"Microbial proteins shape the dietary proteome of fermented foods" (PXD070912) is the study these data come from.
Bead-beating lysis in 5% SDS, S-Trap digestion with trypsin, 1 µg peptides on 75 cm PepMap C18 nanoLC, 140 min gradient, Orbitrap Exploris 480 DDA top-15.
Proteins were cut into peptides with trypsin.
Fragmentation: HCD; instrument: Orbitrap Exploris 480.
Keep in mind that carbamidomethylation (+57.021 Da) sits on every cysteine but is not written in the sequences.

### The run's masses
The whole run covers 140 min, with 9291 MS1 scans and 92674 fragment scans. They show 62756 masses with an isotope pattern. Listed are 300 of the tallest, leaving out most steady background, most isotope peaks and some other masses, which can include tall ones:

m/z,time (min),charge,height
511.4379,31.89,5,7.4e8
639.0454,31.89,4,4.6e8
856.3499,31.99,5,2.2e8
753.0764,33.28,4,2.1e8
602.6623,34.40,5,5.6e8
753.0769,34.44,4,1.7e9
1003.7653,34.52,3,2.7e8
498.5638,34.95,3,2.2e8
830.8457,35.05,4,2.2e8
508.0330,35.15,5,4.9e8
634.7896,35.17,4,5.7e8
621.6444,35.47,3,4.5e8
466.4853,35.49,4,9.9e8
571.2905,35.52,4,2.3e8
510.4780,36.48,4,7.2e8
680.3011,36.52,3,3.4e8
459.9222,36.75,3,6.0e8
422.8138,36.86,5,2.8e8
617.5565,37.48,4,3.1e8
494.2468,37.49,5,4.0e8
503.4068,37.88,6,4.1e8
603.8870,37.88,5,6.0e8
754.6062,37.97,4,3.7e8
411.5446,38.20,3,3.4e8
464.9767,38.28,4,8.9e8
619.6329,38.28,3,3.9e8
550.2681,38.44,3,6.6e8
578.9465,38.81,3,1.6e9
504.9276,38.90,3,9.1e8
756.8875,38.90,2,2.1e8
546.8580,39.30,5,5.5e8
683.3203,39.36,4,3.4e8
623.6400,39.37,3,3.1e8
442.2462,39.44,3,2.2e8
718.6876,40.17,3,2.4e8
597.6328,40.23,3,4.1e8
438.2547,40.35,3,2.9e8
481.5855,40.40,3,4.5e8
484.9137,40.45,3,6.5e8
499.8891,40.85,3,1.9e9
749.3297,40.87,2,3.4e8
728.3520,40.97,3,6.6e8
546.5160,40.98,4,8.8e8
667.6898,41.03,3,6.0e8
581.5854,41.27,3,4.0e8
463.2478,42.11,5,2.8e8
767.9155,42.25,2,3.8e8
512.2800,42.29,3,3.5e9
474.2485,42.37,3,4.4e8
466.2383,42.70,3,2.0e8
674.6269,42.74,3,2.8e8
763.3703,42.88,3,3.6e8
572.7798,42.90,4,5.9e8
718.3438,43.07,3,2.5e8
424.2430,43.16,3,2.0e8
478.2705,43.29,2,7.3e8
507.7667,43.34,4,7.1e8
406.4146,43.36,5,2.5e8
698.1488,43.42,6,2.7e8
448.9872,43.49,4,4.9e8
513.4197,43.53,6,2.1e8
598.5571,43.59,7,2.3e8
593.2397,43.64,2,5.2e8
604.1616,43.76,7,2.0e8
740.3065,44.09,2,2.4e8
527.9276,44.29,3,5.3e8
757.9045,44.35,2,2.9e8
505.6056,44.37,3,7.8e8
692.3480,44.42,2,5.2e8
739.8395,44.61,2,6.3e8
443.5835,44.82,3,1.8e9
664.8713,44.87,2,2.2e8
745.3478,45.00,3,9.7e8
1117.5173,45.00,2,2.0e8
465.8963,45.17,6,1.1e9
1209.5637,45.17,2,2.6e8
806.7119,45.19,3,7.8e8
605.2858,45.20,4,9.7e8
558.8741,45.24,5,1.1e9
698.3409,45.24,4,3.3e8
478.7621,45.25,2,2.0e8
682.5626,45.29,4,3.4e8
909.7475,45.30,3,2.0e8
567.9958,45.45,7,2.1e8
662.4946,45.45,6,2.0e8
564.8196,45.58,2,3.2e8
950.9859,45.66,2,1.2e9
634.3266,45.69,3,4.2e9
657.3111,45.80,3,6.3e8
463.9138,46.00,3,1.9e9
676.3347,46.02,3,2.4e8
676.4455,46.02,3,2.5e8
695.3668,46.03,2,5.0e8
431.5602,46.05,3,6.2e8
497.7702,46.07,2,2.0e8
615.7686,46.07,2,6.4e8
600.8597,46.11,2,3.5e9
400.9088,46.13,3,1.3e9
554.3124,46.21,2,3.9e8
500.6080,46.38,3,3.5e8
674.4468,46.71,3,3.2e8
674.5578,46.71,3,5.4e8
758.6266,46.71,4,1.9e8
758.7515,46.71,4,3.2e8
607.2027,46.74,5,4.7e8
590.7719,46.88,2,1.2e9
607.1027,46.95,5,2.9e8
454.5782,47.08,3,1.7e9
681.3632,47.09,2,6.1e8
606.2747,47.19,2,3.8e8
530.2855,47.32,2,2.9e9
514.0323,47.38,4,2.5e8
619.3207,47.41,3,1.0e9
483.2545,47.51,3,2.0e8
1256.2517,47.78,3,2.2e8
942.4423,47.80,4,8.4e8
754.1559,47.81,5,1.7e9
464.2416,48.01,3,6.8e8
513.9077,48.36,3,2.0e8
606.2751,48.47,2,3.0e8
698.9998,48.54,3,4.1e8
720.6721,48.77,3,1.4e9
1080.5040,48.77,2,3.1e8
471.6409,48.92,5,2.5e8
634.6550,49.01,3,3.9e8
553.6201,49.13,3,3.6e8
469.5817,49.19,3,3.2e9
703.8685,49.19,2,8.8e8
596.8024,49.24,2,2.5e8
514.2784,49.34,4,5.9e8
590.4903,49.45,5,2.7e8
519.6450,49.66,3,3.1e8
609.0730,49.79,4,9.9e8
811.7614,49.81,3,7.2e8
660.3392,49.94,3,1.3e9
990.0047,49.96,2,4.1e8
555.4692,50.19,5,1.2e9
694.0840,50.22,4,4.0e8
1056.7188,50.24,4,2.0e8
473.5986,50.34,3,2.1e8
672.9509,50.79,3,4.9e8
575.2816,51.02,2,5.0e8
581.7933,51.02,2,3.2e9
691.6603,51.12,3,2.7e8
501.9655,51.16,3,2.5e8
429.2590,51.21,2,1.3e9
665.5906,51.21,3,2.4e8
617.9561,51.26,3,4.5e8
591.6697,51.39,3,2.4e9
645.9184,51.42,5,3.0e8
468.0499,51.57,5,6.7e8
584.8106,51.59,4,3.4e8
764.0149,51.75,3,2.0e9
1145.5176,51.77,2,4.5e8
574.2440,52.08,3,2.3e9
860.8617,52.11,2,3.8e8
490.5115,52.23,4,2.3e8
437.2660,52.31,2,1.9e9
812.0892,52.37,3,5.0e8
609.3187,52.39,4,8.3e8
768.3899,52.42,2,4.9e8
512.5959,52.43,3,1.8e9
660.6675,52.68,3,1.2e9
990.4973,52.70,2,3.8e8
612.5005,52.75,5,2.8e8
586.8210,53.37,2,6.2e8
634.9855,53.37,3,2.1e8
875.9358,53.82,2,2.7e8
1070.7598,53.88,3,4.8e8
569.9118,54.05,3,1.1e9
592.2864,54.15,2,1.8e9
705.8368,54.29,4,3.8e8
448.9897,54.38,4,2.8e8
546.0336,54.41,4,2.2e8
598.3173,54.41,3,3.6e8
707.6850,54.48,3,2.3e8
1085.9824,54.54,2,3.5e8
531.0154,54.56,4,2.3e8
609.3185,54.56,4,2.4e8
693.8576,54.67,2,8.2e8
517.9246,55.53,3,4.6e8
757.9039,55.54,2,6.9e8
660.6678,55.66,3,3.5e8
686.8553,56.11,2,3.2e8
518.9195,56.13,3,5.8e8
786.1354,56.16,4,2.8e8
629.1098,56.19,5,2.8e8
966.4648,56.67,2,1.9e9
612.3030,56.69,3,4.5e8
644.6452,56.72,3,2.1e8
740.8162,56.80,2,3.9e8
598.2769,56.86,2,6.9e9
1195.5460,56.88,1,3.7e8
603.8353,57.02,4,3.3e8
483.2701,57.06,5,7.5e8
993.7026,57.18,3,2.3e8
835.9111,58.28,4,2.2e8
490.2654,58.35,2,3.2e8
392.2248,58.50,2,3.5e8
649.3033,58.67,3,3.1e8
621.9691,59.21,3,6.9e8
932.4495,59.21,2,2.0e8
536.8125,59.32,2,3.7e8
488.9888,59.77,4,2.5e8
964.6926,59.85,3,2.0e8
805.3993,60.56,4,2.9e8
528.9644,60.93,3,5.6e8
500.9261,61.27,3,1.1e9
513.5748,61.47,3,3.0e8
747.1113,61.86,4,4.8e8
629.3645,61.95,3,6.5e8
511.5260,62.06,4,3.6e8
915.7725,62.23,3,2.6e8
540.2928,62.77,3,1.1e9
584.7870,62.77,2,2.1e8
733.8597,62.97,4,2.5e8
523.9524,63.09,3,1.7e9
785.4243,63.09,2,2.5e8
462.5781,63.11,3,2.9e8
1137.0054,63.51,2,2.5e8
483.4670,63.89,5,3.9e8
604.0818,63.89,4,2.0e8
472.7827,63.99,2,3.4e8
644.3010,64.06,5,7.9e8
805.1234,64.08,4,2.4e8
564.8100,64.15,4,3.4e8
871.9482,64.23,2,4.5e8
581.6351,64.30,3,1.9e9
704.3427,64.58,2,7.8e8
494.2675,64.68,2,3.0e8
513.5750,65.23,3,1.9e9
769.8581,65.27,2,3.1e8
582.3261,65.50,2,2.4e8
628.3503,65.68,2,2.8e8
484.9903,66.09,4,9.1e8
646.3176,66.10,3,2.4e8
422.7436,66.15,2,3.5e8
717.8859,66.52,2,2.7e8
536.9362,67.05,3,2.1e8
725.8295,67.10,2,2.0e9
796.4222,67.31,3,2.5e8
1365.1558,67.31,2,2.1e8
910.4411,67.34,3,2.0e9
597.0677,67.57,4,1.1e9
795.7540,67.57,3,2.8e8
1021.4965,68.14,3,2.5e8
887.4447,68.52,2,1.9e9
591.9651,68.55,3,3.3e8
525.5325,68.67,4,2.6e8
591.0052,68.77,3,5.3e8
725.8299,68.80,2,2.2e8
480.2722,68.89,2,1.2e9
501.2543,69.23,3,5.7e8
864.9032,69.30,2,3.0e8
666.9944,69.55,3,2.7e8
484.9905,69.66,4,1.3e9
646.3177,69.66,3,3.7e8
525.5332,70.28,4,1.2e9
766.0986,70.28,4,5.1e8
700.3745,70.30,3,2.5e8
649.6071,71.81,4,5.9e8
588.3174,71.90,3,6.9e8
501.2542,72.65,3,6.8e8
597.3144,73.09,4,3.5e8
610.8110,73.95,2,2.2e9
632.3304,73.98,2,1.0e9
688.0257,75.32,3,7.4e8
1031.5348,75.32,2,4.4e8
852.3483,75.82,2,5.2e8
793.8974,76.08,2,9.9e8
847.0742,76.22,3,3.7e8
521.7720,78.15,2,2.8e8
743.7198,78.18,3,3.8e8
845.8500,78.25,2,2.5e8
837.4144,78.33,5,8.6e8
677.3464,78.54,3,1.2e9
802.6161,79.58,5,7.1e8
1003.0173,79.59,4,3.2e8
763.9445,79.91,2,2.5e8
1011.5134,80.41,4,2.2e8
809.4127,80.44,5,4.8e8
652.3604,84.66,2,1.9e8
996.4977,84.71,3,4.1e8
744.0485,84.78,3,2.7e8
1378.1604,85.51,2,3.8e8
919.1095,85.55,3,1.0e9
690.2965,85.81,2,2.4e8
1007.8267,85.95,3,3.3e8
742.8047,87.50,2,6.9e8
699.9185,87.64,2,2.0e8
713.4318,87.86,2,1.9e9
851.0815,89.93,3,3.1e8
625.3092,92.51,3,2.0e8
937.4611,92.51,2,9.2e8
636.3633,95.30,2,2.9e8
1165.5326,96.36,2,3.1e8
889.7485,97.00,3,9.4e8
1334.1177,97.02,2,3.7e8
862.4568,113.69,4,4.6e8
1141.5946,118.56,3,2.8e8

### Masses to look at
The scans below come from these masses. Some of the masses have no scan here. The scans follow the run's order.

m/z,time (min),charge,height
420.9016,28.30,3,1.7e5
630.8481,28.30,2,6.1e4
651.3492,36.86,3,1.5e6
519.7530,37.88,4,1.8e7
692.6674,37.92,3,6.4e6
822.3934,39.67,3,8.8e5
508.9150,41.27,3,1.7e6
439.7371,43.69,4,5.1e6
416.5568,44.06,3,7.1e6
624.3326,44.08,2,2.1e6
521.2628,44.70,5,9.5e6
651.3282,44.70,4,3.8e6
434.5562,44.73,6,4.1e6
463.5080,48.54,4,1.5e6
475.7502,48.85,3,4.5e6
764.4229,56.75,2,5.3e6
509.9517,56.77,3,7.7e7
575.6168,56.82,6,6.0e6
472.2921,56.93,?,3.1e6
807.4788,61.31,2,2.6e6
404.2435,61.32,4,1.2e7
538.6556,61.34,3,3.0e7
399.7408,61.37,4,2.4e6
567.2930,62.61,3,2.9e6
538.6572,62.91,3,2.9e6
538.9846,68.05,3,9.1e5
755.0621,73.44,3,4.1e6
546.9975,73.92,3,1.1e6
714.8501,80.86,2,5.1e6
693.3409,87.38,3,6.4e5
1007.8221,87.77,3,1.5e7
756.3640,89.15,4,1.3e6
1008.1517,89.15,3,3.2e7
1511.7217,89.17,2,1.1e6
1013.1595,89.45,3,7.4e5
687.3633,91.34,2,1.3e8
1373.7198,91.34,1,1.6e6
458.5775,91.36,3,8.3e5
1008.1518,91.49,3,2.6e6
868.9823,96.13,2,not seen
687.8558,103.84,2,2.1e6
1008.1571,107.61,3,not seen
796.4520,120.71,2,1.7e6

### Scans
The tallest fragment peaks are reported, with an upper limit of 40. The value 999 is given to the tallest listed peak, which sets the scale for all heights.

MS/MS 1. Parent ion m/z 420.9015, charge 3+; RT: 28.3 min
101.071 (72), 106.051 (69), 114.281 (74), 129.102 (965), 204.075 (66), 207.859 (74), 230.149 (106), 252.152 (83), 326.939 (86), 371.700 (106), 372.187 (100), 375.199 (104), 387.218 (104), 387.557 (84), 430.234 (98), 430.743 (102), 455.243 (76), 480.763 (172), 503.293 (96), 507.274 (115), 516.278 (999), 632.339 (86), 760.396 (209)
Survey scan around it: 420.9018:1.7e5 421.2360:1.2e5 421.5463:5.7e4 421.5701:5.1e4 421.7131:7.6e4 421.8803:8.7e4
Candidate: TKATVQEKAER
Match confidence: 0.99
Marked peaks: 101.071 (imm(Q)), 230.149 (b_2+), 252.152 (y_4++), 371.700 (y_6-H2O++), 372.187 (y_6-NH3++), 375.199 (y_3+), 387.218 (y_10+++), 430.234 (y_7++), 480.763 (y_8++), 503.293 (y_4+), 507.274 (y_9-H2O++), 516.278 (y_9++), 632.339 (y_5+), 760.396 (y_6+)

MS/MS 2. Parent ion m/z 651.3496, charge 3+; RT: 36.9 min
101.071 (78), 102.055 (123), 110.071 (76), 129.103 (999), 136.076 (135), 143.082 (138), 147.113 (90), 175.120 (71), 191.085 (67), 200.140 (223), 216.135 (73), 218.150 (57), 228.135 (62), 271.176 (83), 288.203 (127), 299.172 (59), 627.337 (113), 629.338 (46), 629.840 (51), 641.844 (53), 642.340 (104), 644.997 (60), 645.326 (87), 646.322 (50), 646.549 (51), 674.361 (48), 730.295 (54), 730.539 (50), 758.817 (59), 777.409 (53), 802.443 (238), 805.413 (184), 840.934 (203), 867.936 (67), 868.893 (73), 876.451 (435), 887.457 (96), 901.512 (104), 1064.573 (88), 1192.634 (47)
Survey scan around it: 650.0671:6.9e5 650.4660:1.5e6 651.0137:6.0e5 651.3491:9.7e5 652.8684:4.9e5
Candidate: AKAAGSTTAQYVGEKAAQAK with an M+1 precursor
Match confidence: 0.90
Marked peaks: 101.071 (imm(Q)), 102.055 (imm(E)), 129.103 (y_1-H2O+), 136.076 (imm(Y)), 143.082 (internal-AA), 147.113 (y_1+), 200.140 (b_2+), 218.150 (y_2+), 271.176 (b_3+), 627.337 (y_19+++), 802.443 (y_8+), 805.413 (y_16++), 840.934 (y_17++), 867.936 (y_18-NH3++), 876.451 (y_18++), 887.457 (b_10+), 901.512 (y_9+), 1064.573 (y_10+), 1192.634 (y_11+)

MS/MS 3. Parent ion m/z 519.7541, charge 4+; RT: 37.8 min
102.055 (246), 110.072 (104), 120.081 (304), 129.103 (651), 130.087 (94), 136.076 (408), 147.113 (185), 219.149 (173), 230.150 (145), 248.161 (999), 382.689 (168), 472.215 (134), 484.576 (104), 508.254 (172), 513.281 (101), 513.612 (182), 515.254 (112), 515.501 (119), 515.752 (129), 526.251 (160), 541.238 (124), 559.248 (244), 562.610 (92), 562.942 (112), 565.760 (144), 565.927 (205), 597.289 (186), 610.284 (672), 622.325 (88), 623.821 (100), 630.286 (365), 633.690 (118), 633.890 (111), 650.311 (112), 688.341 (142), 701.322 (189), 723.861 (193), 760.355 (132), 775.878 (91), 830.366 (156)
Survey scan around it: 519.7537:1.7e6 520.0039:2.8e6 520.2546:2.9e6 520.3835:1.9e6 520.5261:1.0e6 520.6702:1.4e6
Candidate: DRAESAAEKTKEYAYDTK
Match confidence: 0.99
Marked peaks: 102.055 (imm(E)), 129.103 (y_1-H2O+), 130.087 (y_1-NH3+), 136.076 (imm(Y)), 147.113 (y_1+), 230.150 (y_2-H2O+), 248.161 (y_2+), 472.215 (b_4+), 515.254 (precursor-H2O++++), 515.501 (precursor-NH3++++), 515.752 (precursor-NH3++++ 13C), 526.251 (y_4+), 541.238 (b_5-H2O+), 559.248 (b_5+), 597.289 (y_5+), 610.284 (b_16+++), 623.821 (y_10++), 630.286 (b_6+), 650.311 (b_12-NH3++), 688.341 (y_11++), 701.322 (b_7+), 723.861 (y_12++), 760.355 (y_6+), 775.878 (b_14++), 830.366 (b_8+)

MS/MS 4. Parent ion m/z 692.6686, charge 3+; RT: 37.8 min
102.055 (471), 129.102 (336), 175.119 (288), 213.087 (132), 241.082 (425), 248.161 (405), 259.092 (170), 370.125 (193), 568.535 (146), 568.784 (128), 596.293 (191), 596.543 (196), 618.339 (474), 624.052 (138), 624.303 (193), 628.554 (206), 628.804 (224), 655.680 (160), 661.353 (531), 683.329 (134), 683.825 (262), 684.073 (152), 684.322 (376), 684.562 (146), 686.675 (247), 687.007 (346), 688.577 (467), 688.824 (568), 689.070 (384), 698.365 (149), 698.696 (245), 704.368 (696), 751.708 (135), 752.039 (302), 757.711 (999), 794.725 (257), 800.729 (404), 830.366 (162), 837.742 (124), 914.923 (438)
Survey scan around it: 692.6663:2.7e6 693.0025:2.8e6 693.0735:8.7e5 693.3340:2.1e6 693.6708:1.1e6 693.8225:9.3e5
Candidate: DRAESAAEKTKEYAYDTK
Match confidence: 0.60
Marked peaks: 102.055 (imm(E)), 129.102 (y_1-H2O+), 248.161 (y_2+), 686.675 (precursor-H2O+++), 687.007 (precursor-H2O+++ 13C), 830.366 (b_8+), 914.923 (b_16++)

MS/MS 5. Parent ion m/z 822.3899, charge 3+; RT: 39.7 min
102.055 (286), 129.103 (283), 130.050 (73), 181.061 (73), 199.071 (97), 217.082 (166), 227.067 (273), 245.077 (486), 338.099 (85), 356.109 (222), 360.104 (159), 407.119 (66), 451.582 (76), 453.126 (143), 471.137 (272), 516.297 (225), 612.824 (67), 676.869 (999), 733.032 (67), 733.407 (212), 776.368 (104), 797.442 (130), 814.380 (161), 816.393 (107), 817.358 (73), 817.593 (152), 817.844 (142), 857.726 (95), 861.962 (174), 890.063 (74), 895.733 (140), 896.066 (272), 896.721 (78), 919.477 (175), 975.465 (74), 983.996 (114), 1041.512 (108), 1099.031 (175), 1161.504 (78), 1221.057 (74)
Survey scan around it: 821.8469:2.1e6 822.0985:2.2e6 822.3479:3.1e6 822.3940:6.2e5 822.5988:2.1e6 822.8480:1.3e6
Candidate: AKETKDATMEKAGEYTDYASQK
Match confidence: 0.60
Marked peaks: 102.055 (imm(E)), 129.103 (y_1-H2O+), 816.393 (precursor-H2O+++), 1161.504 (y_10+)

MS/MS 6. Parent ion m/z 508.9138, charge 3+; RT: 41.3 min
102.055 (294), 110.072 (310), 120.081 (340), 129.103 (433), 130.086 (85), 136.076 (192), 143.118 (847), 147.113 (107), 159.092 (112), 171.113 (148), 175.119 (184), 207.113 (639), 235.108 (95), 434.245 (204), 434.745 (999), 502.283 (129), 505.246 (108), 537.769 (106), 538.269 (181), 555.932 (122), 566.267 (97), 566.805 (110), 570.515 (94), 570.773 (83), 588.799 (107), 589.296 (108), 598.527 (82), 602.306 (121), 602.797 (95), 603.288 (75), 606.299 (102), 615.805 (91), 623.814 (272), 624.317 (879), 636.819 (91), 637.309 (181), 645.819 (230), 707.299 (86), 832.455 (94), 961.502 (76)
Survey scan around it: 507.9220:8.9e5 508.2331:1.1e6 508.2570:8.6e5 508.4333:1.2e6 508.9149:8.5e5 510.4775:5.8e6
Candidate: SFNTNEDTAEKLR
Match confidence: 0.99
Marked peaks: 102.055 (imm(E)), 120.081 (imm(F)), 175.119 (y_1+), 207.113 (a_2+), 235.108 (b_2+), 538.269 (y_9++), 588.799 (y_10++), 589.296 (y_10++ 13C), 636.819 (y_11-H2O++), 637.309 (y_11-NH3++), 645.819 (y_11++), 832.455 (y_7+), 961.502 (y_8+)

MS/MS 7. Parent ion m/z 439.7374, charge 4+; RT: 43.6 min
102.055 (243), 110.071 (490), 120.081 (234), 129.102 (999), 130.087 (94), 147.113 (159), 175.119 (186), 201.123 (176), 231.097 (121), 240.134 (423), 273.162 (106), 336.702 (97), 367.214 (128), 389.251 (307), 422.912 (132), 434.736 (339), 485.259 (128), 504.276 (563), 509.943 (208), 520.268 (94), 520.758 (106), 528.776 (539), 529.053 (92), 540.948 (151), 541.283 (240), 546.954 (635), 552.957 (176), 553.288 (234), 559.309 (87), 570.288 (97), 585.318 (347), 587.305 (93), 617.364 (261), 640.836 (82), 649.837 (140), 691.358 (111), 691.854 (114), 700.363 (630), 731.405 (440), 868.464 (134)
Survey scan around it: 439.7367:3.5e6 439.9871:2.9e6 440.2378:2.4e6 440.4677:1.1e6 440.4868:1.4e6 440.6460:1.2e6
Candidate: VEKTELSTHNIDTIR
Match confidence: 0.99
Marked peaks: 102.055 (imm(E)), 110.071 (imm(H)), 175.119 (y_1+), 201.123 (a_2+), 231.097 (internal-TE), 389.251 (y_3+), 434.736 (y_7++), 485.259 (y_8++), 504.276 (y_4+), 509.943 (y_13+++), 528.776 (y_9++), 552.957 (y_14+++), 553.288 (y_14+++ 13C), 559.309 (a_5+), 570.288 (b_10++), 585.318 (y_10++), 587.305 (b_5+), 617.364 (y_5+), 640.836 (y_11-H2O++), 649.837 (y_11++), 691.358 (y_12-H2O++), 691.854 (y_12-NH3++), 700.363 (y_12++), 731.405 (y_6+), 868.464 (y_7+)

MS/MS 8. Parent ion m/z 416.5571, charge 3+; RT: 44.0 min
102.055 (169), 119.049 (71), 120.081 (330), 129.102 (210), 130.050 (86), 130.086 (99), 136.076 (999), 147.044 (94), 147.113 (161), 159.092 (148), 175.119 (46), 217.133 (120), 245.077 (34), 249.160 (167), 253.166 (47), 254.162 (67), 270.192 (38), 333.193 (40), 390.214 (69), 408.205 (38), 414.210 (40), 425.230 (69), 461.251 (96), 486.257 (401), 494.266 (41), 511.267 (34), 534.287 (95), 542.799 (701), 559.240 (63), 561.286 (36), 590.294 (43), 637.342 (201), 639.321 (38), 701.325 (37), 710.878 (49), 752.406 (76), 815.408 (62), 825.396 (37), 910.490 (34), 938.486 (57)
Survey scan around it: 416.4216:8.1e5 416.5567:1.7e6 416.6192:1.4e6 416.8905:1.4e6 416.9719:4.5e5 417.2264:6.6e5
Candidate: YLRPQEAGWK
Match confidence: 0.99
Marked peaks: 102.055 (imm(E)), 129.102 (y_1-H2O+), 130.086 (y_1-NH3+), 136.076 (imm(Y)), 147.113 (y_1+), 159.092 (imm(W)), 217.133 (b_3++), 249.160 (a_2+), 254.162 (internal-RP), 270.192 (internal-LR), 333.193 (y_2+), 390.214 (y_3+), 408.205 (y_7++), 461.251 (y_4+), 486.257 (y_8++), 534.287 (y_9-NH3++), 542.799 (y_9++), 590.294 (y_5+), 701.325 (y_6-NH3+), 815.408 (y_7+)

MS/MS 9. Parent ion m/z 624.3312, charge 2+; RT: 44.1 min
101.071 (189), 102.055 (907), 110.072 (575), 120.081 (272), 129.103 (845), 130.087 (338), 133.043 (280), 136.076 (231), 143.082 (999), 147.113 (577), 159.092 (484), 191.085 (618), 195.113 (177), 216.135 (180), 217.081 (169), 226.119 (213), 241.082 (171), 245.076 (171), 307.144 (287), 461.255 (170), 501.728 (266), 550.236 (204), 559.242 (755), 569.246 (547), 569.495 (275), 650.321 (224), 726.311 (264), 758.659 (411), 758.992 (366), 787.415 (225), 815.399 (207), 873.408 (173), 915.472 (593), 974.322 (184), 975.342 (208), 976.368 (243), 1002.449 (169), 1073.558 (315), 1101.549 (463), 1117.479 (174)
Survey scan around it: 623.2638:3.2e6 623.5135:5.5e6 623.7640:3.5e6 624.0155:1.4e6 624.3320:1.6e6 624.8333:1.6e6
Same neutral mass as scan 8, in a different charge state and at about the same time. The peaks in common include that scan's y_1+, y_4+ and y_7+.
Candidate: YLRPQEAGWK
Match confidence: 0.90
Marked peaks: 101.071 (imm(Q)), 102.055 (imm(E)), 129.103 (y_1-H2O+), 130.087 (y_1-NH3+), 136.076 (imm(Y)), 147.113 (y_1+), 159.092 (imm(W)), 461.255 (y_4+), 787.415 (b_6+), 815.399 (y_7+), 915.472 (b_8+), 1073.558 (a_9+), 1101.549 (b_9+)

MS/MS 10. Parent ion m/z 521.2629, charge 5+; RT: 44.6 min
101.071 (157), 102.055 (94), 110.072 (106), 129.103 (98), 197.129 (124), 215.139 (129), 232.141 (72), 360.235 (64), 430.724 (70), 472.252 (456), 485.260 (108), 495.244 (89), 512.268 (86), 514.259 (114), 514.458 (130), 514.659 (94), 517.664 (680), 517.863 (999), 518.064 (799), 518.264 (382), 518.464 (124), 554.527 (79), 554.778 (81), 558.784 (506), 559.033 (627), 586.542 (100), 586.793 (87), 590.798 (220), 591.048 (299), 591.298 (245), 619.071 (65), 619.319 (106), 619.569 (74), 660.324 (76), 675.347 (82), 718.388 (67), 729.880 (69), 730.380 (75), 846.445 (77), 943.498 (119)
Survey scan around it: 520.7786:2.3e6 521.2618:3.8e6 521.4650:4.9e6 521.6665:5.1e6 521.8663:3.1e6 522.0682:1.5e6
Candidate: ELQPRPFPRPEEHEGEQWKGR
Match confidence: 0.90
Marked peaks: 101.071 (imm(Q)), 102.055 (a_1+), 110.072 (imm(H)), 215.139 (a_2+), 232.141 (y_2+), 360.235 (y_3+), 430.724 (y_7++), 495.244 (y_8++), 517.664 (precursor-H2O^5), 517.863 (precursor-NH3^5), 518.064 (precursor-NH3^5 13C), 518.264 (precursor-NH3^5 13C2), 518.464 (precursor-NH3^5 13C3), 660.324 (y_16+++), 729.880 (b_12-H2O++), 730.380 (b_12-H2O++ 13C)

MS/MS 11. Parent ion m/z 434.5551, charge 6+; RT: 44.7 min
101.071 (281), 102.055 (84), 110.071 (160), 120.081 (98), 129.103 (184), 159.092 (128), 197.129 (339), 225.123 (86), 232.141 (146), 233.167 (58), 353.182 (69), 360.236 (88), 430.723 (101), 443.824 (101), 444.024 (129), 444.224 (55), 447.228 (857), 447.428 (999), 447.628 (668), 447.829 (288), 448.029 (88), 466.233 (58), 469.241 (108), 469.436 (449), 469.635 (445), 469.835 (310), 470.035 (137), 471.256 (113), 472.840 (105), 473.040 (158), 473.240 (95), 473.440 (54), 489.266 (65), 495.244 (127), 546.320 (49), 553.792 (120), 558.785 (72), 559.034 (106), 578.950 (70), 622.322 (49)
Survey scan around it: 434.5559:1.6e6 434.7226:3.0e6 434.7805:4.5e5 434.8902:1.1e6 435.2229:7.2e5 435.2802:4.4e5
The same neutral mass as scan 10, at another charge and at about the same time. The peaks in common include scan 10's y_2+, y_3+, y_7++ and y_8++.
Candidate: ELQPRPFPRPEEHEGEQWKGR
Match confidence: 0.90
Marked peaks: 101.071 (imm(Q)), 102.055 (a_1+), 110.071 (imm(H)), 120.081 (imm(F)), 159.092 (imm(W)), 225.123 (b_2-H2O+), 232.141 (y_2+), 353.182 (b_3-H2O+), 360.236 (y_3+), 430.723 (y_7++), 495.244 (y_8++), 546.320 (y_4+), 578.950 (y_14+++)

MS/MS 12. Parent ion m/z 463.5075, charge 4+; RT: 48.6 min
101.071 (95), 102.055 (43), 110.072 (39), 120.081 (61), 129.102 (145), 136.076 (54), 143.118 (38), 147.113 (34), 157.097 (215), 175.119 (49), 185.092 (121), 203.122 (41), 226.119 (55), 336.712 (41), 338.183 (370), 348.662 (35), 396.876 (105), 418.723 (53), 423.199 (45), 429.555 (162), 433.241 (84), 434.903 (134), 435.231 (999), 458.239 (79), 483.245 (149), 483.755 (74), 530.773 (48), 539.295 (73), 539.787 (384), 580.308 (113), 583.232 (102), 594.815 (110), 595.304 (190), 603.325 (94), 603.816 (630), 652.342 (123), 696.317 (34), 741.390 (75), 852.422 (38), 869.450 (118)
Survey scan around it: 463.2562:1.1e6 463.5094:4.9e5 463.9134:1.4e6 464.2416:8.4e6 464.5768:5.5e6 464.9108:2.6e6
Candidate: KAIETFKETAANIGASAK with an M+1 precursor
Match confidence: 0.45
Marked peaks: 102.055 (imm(E)), 120.081 (imm(F)), 129.102 (y_1-H2O+), 147.113 (y_1+), 433.241 (y_5+)

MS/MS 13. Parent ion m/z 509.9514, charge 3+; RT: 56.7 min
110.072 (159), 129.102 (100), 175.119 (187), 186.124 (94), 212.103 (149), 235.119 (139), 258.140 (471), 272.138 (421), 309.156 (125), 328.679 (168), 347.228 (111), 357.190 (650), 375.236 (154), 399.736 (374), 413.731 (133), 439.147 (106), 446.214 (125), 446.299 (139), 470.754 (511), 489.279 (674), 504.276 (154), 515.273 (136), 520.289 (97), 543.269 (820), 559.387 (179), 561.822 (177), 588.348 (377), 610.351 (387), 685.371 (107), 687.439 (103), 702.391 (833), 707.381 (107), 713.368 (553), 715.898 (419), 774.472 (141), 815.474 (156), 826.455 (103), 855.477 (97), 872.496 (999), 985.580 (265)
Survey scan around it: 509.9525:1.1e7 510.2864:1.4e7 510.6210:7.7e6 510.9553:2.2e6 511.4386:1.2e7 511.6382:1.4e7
Candidate: PPNPHIGINVNSIR
Match confidence: 0.99
Marked peaks: 110.072 (imm(H)), 175.119 (y_1+), 212.103 (internal-PN), 235.119 (internal-PH), 272.138 (b_5++), 309.156 (b_3+), 328.679 (b_6++), 357.190 (b_7++), 375.236 (y_3+), 413.731 (b_8++), 446.214 (internal-PNPH), 470.754 (b_9++), 489.279 (y_4+), 504.276 (precursor-NH3+++), 515.273 (a_5+), 520.289 (b_10++), 543.269 (b_5+), 561.822 (y_10++), 588.348 (y_5+), 610.351 (y_11++), 702.391 (y_6+), 707.381 (y_13-NH3++), 713.368 (b_7+), 715.898 (y_13++), 815.474 (y_7+), 826.455 (b_8+), 855.477 (y_8-NH3+), 872.496 (y_8+), 985.580 (y_9+)

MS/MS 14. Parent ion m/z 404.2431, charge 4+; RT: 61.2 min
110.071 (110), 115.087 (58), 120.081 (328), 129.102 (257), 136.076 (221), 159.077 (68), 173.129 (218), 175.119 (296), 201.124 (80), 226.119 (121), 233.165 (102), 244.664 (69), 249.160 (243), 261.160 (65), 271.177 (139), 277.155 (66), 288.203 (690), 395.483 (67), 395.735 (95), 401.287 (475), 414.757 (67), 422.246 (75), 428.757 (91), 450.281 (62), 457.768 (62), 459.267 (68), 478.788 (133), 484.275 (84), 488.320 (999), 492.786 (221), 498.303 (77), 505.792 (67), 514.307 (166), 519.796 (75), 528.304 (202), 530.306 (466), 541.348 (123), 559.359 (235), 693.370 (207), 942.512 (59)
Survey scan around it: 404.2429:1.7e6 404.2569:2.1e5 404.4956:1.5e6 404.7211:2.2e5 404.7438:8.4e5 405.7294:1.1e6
Candidate: KNKPQFLAGAASLLR
Match confidence: 0.99
Marked peaks: 120.081 (imm(F)), 159.077 (internal-AS), 173.129 (internal-SL-CO), 175.119 (y_1+), 201.124 (internal-SL), 226.119 (b_2-NH3+), 233.165 (internal-FL-CO), 244.664 (y_4++), 261.160 (internal-FL), 271.177 (y_2-NH3+), 288.203 (y_2+), 401.287 (y_3+), 428.757 (b_7++), 450.281 (b_4-H2O+), 484.275 (b_9-NH3++), 488.320 (y_4+), 492.786 (b_9++), 519.796 (b_10-NH3++), 528.304 (b_10++), 541.348 (y_5-H2O+), 559.359 (y_5+)

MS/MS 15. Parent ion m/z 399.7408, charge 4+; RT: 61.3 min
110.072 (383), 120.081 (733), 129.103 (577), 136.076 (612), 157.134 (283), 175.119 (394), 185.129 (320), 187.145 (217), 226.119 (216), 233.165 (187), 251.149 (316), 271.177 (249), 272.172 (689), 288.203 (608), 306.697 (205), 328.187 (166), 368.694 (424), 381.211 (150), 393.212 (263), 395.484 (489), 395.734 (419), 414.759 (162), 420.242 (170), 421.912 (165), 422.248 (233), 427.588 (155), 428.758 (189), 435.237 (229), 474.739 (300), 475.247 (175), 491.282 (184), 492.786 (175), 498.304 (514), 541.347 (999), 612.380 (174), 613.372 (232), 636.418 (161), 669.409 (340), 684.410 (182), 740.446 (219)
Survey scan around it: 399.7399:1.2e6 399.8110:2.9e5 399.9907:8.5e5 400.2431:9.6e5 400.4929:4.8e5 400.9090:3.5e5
Candidate: KNKPQFLAGAAS(-18.01)LLR
Match confidence: 0.40
Marked peaks: 120.081 (imm(F)), 157.134 (internal-LA-CO), 175.119 (y_1+), 185.129 (internal-LA), 226.119 (b_2-NH3+), 271.177 (y_5++), 288.203 (y_2+), 306.697 (y_6++), 395.484 (precursor-NH3++++), 395.734 (precursor-NH3++++ 13C), 420.242 (b_7-NH3++), 428.758 (b_7++), 492.786 (b_9++), 541.347 (y_5+), 612.380 (y_6+), 669.409 (y_7+), 740.446 (y_8+)

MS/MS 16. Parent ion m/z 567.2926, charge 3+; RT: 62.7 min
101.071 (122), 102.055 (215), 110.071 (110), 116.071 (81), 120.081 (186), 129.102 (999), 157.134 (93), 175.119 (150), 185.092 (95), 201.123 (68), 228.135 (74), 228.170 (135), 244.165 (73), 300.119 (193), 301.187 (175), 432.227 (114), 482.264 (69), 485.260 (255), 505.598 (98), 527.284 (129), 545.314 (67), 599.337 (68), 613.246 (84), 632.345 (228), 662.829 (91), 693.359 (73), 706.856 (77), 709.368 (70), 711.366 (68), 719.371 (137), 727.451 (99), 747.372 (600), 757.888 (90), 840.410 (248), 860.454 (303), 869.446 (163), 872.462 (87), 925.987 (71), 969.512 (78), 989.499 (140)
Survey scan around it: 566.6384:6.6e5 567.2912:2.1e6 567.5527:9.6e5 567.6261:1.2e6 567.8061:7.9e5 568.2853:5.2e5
Candidate: VKPSDPSELDSLMGPK
Match confidence: 0.99
Marked peaks: 102.055 (imm(E)), 129.102 (y_1-H2O+), 228.170 (b_2+), 244.165 (y_2+), 300.119 (internal-PSD), 301.187 (y_3+), 432.227 (y_4+), 527.284 (b_5+), 545.314 (y_5+), 613.246 (internal-PSDPSE), 632.345 (y_6+), 693.359 (b_7-H2O+), 711.366 (b_7+), 747.372 (y_7+), 840.410 (b_8+), 860.454 (y_8+), 989.499 (y_9+)

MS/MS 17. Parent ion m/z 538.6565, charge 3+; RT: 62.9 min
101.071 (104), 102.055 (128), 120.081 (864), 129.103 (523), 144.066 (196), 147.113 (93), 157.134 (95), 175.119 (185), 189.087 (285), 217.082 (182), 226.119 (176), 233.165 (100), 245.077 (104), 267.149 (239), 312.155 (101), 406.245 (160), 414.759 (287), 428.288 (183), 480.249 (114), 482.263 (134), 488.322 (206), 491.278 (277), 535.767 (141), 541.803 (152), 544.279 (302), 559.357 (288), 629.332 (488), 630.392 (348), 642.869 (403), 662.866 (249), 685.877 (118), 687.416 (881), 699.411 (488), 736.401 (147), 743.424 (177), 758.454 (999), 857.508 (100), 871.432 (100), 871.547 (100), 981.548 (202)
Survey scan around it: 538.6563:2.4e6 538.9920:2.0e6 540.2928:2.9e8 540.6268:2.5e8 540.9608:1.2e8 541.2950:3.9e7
The same neutral mass as scan 14, in a different charge state, but 2 min later. Shared peaks include scan 14's y_1+, y_4+ and y_5+.
Candidate: KNKPQFLAGAASLLR
Match confidence: 0.99
Marked peaks: 101.071 (imm(Q)), 120.081 (imm(F)), 175.119 (y_1+), 226.119 (b_2-NH3+), 488.322 (y_4+), 559.357 (y_5+), 630.392 (y_6+), 687.416 (y_7+), 743.424 (b_6+), 758.454 (y_8+), 871.547 (y_9+)

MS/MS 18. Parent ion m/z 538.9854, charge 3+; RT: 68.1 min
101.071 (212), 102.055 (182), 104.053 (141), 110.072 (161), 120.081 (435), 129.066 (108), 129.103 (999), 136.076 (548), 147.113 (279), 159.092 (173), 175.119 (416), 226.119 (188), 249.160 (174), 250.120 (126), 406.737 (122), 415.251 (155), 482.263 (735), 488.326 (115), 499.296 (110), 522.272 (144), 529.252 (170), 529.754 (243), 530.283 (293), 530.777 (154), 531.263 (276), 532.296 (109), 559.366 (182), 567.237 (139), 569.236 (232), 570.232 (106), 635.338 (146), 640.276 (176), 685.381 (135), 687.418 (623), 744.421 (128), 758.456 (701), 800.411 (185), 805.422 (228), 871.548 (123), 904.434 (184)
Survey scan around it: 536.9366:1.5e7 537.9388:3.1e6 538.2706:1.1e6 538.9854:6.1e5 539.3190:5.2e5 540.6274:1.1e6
Candidate: KN(+0.98)KPQFLAGAASLLR
Match confidence: 0.45
Other possibilities: KNKPQ(+0.98)FLAGAASLLR (prob. 0.30); KNKPQFLAGAASLLR with an M+1 precursor (prob. 0.10)
Marked peaks, assuming the first: 101.071 (imm(Q)), 120.081 (imm(F)), 175.119 (y_1+), 226.119 (b_2-H2O+), 488.326 (y_4+), 559.366 (y_5+), 687.418 (y_7+), 744.421 (b_6+), 758.456 (y_8+), 871.548 (y_9+)

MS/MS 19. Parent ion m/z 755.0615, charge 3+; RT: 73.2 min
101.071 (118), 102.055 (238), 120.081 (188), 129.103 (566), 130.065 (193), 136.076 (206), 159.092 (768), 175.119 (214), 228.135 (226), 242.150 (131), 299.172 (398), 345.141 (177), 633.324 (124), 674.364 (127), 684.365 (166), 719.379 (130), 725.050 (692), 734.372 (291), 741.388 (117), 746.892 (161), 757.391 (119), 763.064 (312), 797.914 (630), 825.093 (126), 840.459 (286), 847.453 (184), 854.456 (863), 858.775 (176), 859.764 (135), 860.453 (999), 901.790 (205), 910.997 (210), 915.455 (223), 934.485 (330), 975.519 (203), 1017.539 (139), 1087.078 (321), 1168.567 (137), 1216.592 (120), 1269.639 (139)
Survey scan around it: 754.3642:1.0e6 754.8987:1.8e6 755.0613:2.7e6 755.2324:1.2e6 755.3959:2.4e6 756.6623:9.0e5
Candidate: LRDEAVSSGVSDLSLTEIESR
Match confidence: 0.90
Marked peaks: 102.055 (imm(E)), 175.119 (y_1+), 633.324 (y_5+), 684.365 (b_6+), 734.372 (y_6+), 746.892 (y_14++), 847.453 (y_7+), 915.455 (b_9+), 934.485 (y_8+), 1216.592 (b_12+)

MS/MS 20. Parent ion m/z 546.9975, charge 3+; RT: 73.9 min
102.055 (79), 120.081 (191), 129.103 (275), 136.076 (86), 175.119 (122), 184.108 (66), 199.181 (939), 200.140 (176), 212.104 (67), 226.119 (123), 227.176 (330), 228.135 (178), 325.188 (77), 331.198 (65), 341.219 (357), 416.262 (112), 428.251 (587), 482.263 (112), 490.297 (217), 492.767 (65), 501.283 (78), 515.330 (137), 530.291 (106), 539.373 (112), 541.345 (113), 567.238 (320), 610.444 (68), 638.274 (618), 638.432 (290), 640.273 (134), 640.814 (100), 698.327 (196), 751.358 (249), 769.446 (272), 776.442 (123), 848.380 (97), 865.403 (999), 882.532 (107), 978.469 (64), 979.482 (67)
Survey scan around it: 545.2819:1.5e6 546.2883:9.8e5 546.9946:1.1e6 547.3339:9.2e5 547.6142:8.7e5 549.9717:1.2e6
Candidate: GRVLIVPQNFVVAAR
Match confidence: 0.90
Marked peaks: 120.081 (imm(F)), 175.119 (y_1+), 416.262 (y_4+), 492.767 (y_9-NH3++), 501.283 (y_9++), 515.330 (y_5+), 610.444 (a_6+), 638.432 (b_6+), 776.442 (y_7+)

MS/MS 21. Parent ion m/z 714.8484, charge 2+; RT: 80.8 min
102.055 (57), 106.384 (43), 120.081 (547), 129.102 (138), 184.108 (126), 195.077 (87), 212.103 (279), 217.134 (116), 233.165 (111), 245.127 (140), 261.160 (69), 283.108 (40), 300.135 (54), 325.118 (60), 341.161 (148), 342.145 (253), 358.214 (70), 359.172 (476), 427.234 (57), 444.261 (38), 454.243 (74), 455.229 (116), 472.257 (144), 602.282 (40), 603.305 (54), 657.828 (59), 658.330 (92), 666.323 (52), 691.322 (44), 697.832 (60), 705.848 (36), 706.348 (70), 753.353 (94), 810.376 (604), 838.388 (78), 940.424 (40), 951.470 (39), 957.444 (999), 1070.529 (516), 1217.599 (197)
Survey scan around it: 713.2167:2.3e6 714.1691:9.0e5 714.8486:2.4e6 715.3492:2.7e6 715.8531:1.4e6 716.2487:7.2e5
Candidate: NPFLFGSNRFET
Match confidence: 0.99
Marked peaks: 102.055 (y_1-H2O+), 120.081 (imm(F)), 184.108 (a_2+), 195.077 (b_2-NH3+), 212.103 (b_2+), 217.134 (internal-PF-CO), 233.165 (internal-FL-CO), 245.127 (internal-PF), 261.160 (internal-FL), 341.161 (b_3-H2O+), 342.145 (b_3-NH3+), 358.214 (internal-PFL), 359.172 (b_3+), 444.261 (a_4+), 454.243 (b_4-H2O+), 455.229 (b_4-NH3+), 472.257 (b_4+), 657.828 (y_11++), 658.330 (b_6-H2O+), 666.323 (y_5+), 705.848 (precursor-H2O++), 753.353 (y_6+), 810.376 (y_7+), 940.424 (y_8-NH3+), 957.444 (y_8+), 1070.529 (y_9+), 1217.599 (y_10+)

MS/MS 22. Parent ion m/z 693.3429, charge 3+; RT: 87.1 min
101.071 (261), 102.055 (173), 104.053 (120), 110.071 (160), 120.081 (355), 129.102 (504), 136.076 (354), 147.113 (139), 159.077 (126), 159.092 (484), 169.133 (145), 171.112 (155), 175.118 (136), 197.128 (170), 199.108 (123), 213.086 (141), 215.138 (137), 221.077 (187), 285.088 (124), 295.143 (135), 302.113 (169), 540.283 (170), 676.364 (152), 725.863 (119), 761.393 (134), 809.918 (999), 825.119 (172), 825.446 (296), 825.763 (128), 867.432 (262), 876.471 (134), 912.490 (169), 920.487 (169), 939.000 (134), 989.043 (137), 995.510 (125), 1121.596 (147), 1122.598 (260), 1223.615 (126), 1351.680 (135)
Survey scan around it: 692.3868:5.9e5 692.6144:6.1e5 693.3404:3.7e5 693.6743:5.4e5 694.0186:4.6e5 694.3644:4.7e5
Candidate: ASWDPAVQDIEDLKEFSK
Match confidence: 0.99
Marked peaks: 101.071 (imm(Q)), 102.055 (imm(E)), 120.081 (imm(F)), 129.102 (y_1-H2O+), 147.113 (y_1+), 159.077 (b_2+), 159.092 (imm(W)), 761.393 (y_13++), 809.918 (y_14++), 867.432 (y_15++), 995.510 (y_8+), 1223.615 (y_10+), 1351.680 (y_11+)

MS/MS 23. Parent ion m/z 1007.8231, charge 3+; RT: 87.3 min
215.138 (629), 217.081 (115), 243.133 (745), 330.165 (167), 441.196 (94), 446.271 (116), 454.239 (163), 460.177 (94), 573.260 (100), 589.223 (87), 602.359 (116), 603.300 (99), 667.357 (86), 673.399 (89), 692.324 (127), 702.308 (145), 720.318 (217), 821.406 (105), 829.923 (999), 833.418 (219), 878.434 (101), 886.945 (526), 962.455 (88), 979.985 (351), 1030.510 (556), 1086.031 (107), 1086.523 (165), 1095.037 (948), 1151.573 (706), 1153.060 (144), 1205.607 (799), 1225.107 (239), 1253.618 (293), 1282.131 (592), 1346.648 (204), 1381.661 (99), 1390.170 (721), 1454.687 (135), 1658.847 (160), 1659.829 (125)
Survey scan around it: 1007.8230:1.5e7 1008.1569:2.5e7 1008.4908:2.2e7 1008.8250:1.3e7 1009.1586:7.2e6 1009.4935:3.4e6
Candidate: IESEGGFIETWNPNNKPFQCAGVALSR
Match confidence: 0.99
Marked peaks: 215.138 (a_2+), 217.081 (internal-ES), 243.133 (b_2+), 330.165 (b_3+), 441.196 (b_4-H2O+), 446.271 (y_4+), 454.239 (internal-PNNK), 602.359 (y_6+), 667.357 (y_12++), 673.399 (y_7+), 692.324 (a_7+), 702.308 (b_7-H2O+), 720.318 (b_7+), 821.406 (y_15-NH3++), 829.923 (y_15++), 878.434 (y_16-NH3++), 886.945 (y_16++), 962.455 (b_9+), 979.985 (y_17++), 1030.510 (y_18++), 1151.573 (y_20++), 1205.607 (y_11+), 1225.107 (y_21++), 1253.618 (y_22++), 1282.131 (y_23++), 1346.648 (y_24++), 1381.661 (y_25-NH3++), 1390.170 (y_25++), 1454.687 (y_26++), 1658.847 (y_15+)

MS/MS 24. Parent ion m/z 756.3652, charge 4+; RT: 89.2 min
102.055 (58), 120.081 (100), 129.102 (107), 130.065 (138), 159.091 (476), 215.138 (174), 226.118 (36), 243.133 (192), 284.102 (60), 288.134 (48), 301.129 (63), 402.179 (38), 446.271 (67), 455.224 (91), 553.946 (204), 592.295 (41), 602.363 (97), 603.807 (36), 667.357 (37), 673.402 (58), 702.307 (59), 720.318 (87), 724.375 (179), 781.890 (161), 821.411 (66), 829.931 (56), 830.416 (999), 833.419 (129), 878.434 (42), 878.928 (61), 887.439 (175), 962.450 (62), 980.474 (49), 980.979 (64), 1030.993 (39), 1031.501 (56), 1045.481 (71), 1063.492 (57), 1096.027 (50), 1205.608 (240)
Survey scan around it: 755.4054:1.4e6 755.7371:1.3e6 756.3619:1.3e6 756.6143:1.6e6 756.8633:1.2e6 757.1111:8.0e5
Compared with scan 23, the neutral mass is about 0.98 Da heavier. Shared peaks include scan 23's b_2+, b_7+, b_9+, y_4+, y_6+, y_7+, y_11+ and y_12++. Moved by the same mass, divided by the ion's charge: scan 23's y_15++ to 830.416, y_16++ to 887.439, y_17++ to 980.474, y_18++ to 1030.993.
Candidate: IESEGGFIETWNPN(+0.98)NKPFQCAGVALSR
Match confidence: 0.85
Other possibilities: IESEGGFIETWNPNN(+0.98)KPFQCAGVALSR (prob. 0.10)
Marked peaks, assuming the first: 102.055 (imm(E)), 120.081 (imm(F)), 159.091 (imm(W)), 215.138 (a_2+), 243.133 (b_2+), 288.134 (internal-TW), 301.129 (internal-WN), 402.179 (internal-TWN), 446.271 (y_4+), 455.224 (internal-PN(+0.98)NK), 553.946 (y_15+++), 602.363 (y_6+), 667.357 (y_12++), 673.402 (y_7+), 702.307 (b_7-H2O+), 720.318 (b_7+), 724.375 (y_13++), 781.890 (y_14++), 821.411 (y_15-H2O++), 830.416 (y_15++), 878.434 (y_16-H2O++), 878.928 (y_16-NH3++), 887.439 (y_16++), 962.450 (b_9+), 980.474 (y_17++), 980.979 (y_17++ 13C), 1030.993 (y_18++), 1031.501 (y_18++ 13C), 1045.481 (b_10-H2O+), 1063.492 (b_10+), 1205.608 (y_11+)

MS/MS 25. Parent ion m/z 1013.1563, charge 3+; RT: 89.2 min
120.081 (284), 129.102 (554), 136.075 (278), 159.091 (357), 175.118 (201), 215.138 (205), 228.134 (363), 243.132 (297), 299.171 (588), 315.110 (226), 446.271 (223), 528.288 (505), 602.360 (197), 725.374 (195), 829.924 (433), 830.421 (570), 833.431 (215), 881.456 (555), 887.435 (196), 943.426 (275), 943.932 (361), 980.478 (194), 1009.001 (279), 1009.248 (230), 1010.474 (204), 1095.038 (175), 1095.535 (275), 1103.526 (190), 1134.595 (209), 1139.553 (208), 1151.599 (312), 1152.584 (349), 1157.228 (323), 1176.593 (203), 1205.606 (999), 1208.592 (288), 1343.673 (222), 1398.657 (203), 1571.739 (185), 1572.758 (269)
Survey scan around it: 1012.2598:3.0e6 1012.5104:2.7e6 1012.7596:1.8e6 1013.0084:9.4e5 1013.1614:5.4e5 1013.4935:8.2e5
Candidate: unidentified

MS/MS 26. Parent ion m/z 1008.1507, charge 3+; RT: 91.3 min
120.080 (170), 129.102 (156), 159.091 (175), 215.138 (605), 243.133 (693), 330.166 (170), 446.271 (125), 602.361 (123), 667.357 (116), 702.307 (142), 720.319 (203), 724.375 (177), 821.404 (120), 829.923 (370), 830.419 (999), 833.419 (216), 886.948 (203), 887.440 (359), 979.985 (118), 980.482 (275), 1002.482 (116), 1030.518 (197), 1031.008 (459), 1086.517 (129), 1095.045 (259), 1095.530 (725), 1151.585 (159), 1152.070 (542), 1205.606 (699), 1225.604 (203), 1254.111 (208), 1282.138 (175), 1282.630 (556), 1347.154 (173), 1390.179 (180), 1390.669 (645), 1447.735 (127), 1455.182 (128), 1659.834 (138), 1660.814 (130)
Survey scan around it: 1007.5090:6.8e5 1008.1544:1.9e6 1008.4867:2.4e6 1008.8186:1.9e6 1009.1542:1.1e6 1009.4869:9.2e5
Same neutral mass as scan 24, in a different charge state, but 2 min later. Recurring here: that scan's y_6+, y_11+, y_12++, y_13++, y_15++, y_16++, y_17++ and y_18++.
Candidate: IESEGGFIETWNPN(+0.98)NKPFQCAGVALSR
Match confidence: 0.90
Other possibilities: IESEGGFIETWNPNN(+0.98)KPFQCAGVALSR (prob. 0.05)
Marked peaks, assuming the first: 120.080 (imm(F)), 159.091 (imm(W)), 215.138 (a_2+), 243.133 (b_2+), 330.166 (b_3+), 446.271 (y_4+), 602.361 (y_6+), 667.357 (y_12++), 702.307 (b_7-H2O+), 720.319 (b_7+), 724.375 (y_13++), 821.404 (y_15-H2O++), 830.419 (y_15++), 833.419 (b_8+), 887.440 (y_16++), 980.482 (y_17++), 1002.482 (precursor-NH3+++), 1031.008 (y_18++), 1086.517 (b_19-H2O++), 1095.530 (b_19++), 1152.070 (y_20++), 1205.606 (y_11+), 1225.604 (y_21++), 1254.111 (y_22++), 1282.630 (y_23++), 1347.154 (y_24++), 1390.669 (y_25++), 1447.735 (y_13+), 1455.182 (y_26++), 1659.834 (y_15+)

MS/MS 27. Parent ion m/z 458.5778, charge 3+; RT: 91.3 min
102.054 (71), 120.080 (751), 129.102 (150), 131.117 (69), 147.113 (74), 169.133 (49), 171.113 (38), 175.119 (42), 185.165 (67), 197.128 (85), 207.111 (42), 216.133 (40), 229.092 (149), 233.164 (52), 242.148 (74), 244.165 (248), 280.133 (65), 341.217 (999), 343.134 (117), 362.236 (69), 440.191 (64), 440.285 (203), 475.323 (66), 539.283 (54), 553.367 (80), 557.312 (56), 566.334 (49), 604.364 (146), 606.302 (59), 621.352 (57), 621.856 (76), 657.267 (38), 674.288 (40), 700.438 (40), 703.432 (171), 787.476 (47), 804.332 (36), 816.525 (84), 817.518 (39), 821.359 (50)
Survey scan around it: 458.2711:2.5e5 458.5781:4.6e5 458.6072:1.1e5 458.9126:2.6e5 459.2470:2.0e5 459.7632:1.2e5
Candidate: NNNPFSFLVPPK
Match confidence: 0.99
Marked peaks: 120.080 (imm(F)), 129.102 (y_1-H2O+), 147.113 (y_1+), 169.133 (internal-VP-CO), 171.113 (y_3++), 197.128 (internal-VP), 229.092 (b_2+), 244.165 (y_2+), 341.217 (y_3+), 343.134 (b_3+), 440.191 (b_4+), 440.285 (y_4+), 553.367 (y_5+), 657.267 (b_6-NH3+), 674.288 (b_6+), 700.438 (y_6+), 787.476 (y_7+), 804.332 (b_7-NH3+), 821.359 (b_7+)
Another precursor seems to contribute: LQESVIVEISKK (3+), giving 242.148 (b_2+), 362.236 (y_3+), 475.323 (y_4+), 604.364 (y_5+), 703.432 (y_6+)

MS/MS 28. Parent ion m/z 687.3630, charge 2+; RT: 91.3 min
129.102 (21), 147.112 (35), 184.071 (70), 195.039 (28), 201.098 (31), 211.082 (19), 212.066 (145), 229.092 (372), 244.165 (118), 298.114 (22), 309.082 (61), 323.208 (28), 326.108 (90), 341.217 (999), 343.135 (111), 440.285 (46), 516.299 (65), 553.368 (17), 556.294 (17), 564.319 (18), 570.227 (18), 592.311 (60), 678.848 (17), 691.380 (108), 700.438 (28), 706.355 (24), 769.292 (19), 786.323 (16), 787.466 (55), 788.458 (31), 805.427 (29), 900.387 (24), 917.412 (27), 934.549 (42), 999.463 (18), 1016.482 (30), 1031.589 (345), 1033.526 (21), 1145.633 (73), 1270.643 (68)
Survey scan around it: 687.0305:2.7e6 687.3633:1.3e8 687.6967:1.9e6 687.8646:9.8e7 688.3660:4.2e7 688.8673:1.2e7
The same neutral mass as scan 27, at another charge and at about the same time. The peaks in common include scan 27's b_3+, y_1+, y_2+, y_3+, y_4+, y_5+, y_6+ and y_7+.
Candidate: NNNPFSFLVPPK
Match confidence: 0.99
Marked peaks: 129.102 (y_1-H2O+), 147.112 (y_1+), 201.098 (a_2+), 211.082 (b_2-H2O+), 212.066 (b_2-NH3+), 229.092 (b_2+), 244.165 (y_2+), 323.208 (y_3-H2O+), 326.108 (b_3-NH3+), 341.217 (y_3+), 343.135 (b_3+), 440.285 (y_4+), 516.299 (y_9++), 553.368 (y_5+), 564.319 (y_10-H2O++), 570.227 (b_5-NH3+), 592.311 (internal-PFSFL), 678.848 (precursor-NH3++), 691.380 (internal-PFSFLV), 700.438 (y_6+), 787.466 (y_7+), 917.412 (b_8-NH3+), 1016.482 (b_9-NH3+), 1031.589 (y_9+), 1145.633 (y_10+)

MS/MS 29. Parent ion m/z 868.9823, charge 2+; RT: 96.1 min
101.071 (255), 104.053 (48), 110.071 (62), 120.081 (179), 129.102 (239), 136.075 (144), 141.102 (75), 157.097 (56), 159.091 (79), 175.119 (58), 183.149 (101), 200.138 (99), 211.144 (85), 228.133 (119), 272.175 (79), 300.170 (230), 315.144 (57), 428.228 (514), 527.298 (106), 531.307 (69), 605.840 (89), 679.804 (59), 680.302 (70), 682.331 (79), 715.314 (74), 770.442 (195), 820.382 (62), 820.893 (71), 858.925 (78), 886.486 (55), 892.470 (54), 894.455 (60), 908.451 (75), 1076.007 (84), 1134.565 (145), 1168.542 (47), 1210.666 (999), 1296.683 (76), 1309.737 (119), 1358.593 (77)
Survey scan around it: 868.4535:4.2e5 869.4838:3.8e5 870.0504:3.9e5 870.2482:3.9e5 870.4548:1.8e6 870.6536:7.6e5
Candidate: LWQVPETLPQEVLGK
Match confidence: 0.90
Marked peaks: 101.071 (imm(Q)), 129.102 (y_1-H2O+), 159.091 (imm(W)), 183.149 (internal-LP-CO), 200.138 (internal-QV-CO), 211.144 (internal-LP), 228.133 (internal-QV), 272.175 (a_2+), 300.170 (b_2+), 315.144 (internal-WQ), 428.228 (b_3+), 527.298 (b_4+), 605.840 (y_11++), 770.442 (y_7+), 1210.666 (y_11+), 1309.737 (y_12+)

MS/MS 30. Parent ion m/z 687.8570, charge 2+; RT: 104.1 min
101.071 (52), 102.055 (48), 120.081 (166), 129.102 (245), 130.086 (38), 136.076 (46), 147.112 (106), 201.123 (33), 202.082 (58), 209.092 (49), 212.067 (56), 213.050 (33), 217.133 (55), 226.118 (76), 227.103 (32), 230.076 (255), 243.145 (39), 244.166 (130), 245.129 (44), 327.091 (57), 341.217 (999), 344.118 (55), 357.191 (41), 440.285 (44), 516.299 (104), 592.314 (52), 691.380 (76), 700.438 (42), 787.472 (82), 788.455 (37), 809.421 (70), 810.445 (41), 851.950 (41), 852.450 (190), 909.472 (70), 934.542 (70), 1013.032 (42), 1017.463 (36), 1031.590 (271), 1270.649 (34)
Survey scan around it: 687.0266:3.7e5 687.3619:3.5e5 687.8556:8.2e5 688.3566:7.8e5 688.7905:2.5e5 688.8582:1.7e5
Relative to scan 27, this peptide measures about 0.99 Da heavier. Shared peaks include scan 27's y_1+, y_2+, y_3+, y_4+, y_6+ and y_7+. Moved by the same mass: scan 27's b_2+ to 230.076, b_3+ to 344.118.
Candidate: NN(+0.98)NPFSFLVPPK
Match confidence: 0.75
Other possibilities: N(+0.98)NNPFSFLVPPK (prob. 0.25)
Marked peaks, assuming the first: 120.081 (imm(F)), 129.102 (y_1-H2O+), 130.086 (y_1-NH3+), 147.112 (y_1+), 202.082 (a_2+), 212.067 (b_2-H2O+), 213.050 (b_2-NH3+), 217.133 (internal-PF-CO), 230.076 (b_2+), 244.166 (y_2+), 245.129 (internal-PF), 327.091 (b_3-NH3+), 341.217 (y_3+), 344.118 (b_3+), 440.285 (y_4+), 516.299 (y_9++), 592.314 (internal-PFSFL), 691.380 (internal-PFSFLV), 700.438 (y_6+), 787.472 (y_7+), 934.542 (y_8+), 1017.463 (b_9-NH3+), 1031.590 (y_9+)

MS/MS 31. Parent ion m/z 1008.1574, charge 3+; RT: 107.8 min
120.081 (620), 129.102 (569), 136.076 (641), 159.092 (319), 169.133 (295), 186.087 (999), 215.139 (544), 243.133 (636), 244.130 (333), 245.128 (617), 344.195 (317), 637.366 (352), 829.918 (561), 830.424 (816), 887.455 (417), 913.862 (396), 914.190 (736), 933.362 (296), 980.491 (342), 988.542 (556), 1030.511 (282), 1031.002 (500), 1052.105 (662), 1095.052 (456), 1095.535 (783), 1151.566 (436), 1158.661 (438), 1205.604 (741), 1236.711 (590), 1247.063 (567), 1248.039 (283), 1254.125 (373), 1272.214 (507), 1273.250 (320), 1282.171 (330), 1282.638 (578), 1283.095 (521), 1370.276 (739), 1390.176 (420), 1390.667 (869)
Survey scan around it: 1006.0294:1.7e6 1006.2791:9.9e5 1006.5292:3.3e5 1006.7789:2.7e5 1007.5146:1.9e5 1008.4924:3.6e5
Candidate: IESEGGFIETWNPN(+0.98)NKPFQCAGVALSR
Match confidence: 0.45
Other possibilities: IESEGGFIETWNPNN(+0.98)KPFQCAGVALSR (prob. 0.40)
Marked peaks, assuming the first: 120.081 (imm(F)), 159.092 (imm(W)), 215.139 (a_2+), 243.133 (b_2+), 245.128 (y_2-NH3+), 830.424 (y_15++), 887.455 (y_16++), 980.491 (y_17++), 1031.002 (y_18++), 1095.535 (y_19++), 1205.604 (y_11+), 1254.125 (y_22++), 1282.638 (y_23++), 1390.667 (y_25++)

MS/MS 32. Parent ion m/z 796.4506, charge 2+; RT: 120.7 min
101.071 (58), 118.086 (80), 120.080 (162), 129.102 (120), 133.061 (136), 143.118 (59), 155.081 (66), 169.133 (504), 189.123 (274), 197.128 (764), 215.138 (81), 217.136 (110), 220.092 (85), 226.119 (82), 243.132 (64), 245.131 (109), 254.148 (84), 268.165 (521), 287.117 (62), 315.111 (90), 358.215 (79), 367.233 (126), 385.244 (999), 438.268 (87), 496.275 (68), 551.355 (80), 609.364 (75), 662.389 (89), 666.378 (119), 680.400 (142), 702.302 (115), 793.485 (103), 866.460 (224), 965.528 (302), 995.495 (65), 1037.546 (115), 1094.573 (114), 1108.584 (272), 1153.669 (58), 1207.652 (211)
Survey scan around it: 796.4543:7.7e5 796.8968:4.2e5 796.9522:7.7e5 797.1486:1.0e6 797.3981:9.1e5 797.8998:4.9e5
Candidate: ELPGVLALDEAVPVAV
Match confidence: 0.99
Marked peaks: 118.086 (y_1+), 155.081 (internal-PG), 169.133 (internal-VP-CO), 189.123 (y_2+), 197.128 (internal-VP), 215.138 (a_2+), 243.132 (b_2+), 254.148 (internal-PGV), 268.165 (internal-LPG), 367.233 (y_4-H2O+), 385.244 (y_4+), 438.268 (internal-PGVLA), 496.275 (b_5+), 551.355 (internal-PGVLAL), 609.364 (b_6+), 662.389 (b_7-H2O+), 666.378 (y_7-H2O+), 680.400 (b_7+), 793.485 (b_8+), 965.528 (y_10-H2O+), 1037.546 (b_10+), 1108.584 (b_11+), 1207.652 (b_12+)

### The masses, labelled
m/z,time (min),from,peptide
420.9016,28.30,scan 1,TKATVQEKAER
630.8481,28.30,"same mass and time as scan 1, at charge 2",TKATVQEKAER
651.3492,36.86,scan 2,AKAAGSTTAQYVGEKAAQAK with an M+1 precursor
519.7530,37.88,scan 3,DRAESAAEKTKEYAYDTK
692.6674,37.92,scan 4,DRAESAAEKTKEYAYDTK (uncertain)
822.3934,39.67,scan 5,AKETKDATMEKAGEYTDYASQK (uncertain)
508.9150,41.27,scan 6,SFNTNEDTAEKLR
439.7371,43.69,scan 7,VEKTELSTHNIDTIR
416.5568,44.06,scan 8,YLRPQEAGWK
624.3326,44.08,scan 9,YLRPQEAGWK
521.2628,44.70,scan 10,ELQPRPFPRPEEHEGEQWKGR
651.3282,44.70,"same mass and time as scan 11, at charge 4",ELQPRPFPRPEEHEGEQWKGR
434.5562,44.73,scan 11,ELQPRPFPRPEEHEGEQWKGR
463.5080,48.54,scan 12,KAIETFKETAANIGASAK with an M+1 precursor (only a guess)
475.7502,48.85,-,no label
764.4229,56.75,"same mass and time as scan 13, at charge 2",PPNPHIGINVNSIR
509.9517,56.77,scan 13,PPNPHIGINVNSIR
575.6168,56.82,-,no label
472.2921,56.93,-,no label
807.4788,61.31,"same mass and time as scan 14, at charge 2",KNKPQFLAGAASLLR
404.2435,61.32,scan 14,KNKPQFLAGAASLLR
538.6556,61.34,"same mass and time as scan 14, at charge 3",KNKPQFLAGAASLLR
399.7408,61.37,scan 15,KNKPQFLAGAAS(-18.01)LLR (only a guess)
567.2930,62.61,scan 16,VKPSDPSELDSLMGPK
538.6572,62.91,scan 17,KNKPQFLAGAASLLR
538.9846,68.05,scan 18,KN(+0.98)KPQFLAGAASLLR (modification uncertain)
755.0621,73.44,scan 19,LRDEAVSSGVSDLSLTEIESR
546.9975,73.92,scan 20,GRVLIVPQNFVVAAR
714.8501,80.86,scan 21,NPFLFGSNRFET
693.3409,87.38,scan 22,ASWDPAVQDIEDLKEFSK
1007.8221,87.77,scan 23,IESEGGFIETWNPNNKPFQCAGVALSR
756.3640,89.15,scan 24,IESEGGFIETWNPN(+0.98)NKPFQCAGVALSR (site uncertain)
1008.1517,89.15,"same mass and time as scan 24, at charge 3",IESEGGFIETWNPN(+0.98)NKPFQCAGVALSR (site uncertain)
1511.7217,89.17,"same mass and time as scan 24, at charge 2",IESEGGFIETWNPN(+0.98)NKPFQCAGVALSR (site uncertain)
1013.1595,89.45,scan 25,no label
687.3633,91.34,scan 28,NNNPFSFLVPPK
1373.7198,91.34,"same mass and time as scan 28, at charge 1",NNNPFSFLVPPK
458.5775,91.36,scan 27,NNNPFSFLVPPK
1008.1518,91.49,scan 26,IESEGGFIETWNPN(+0.98)NKPFQCAGVALSR (site uncertain)
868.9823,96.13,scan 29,LWQVPETLPQEVLGK
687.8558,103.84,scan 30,NN(+0.98)NPFSFLVPPK (site uncertain)
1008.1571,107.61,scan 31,IESEGGFIETWNPN(+0.98)NKPFQCAGVALSR (site uncertain)
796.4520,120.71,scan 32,ELPGVLALDEAVPVAV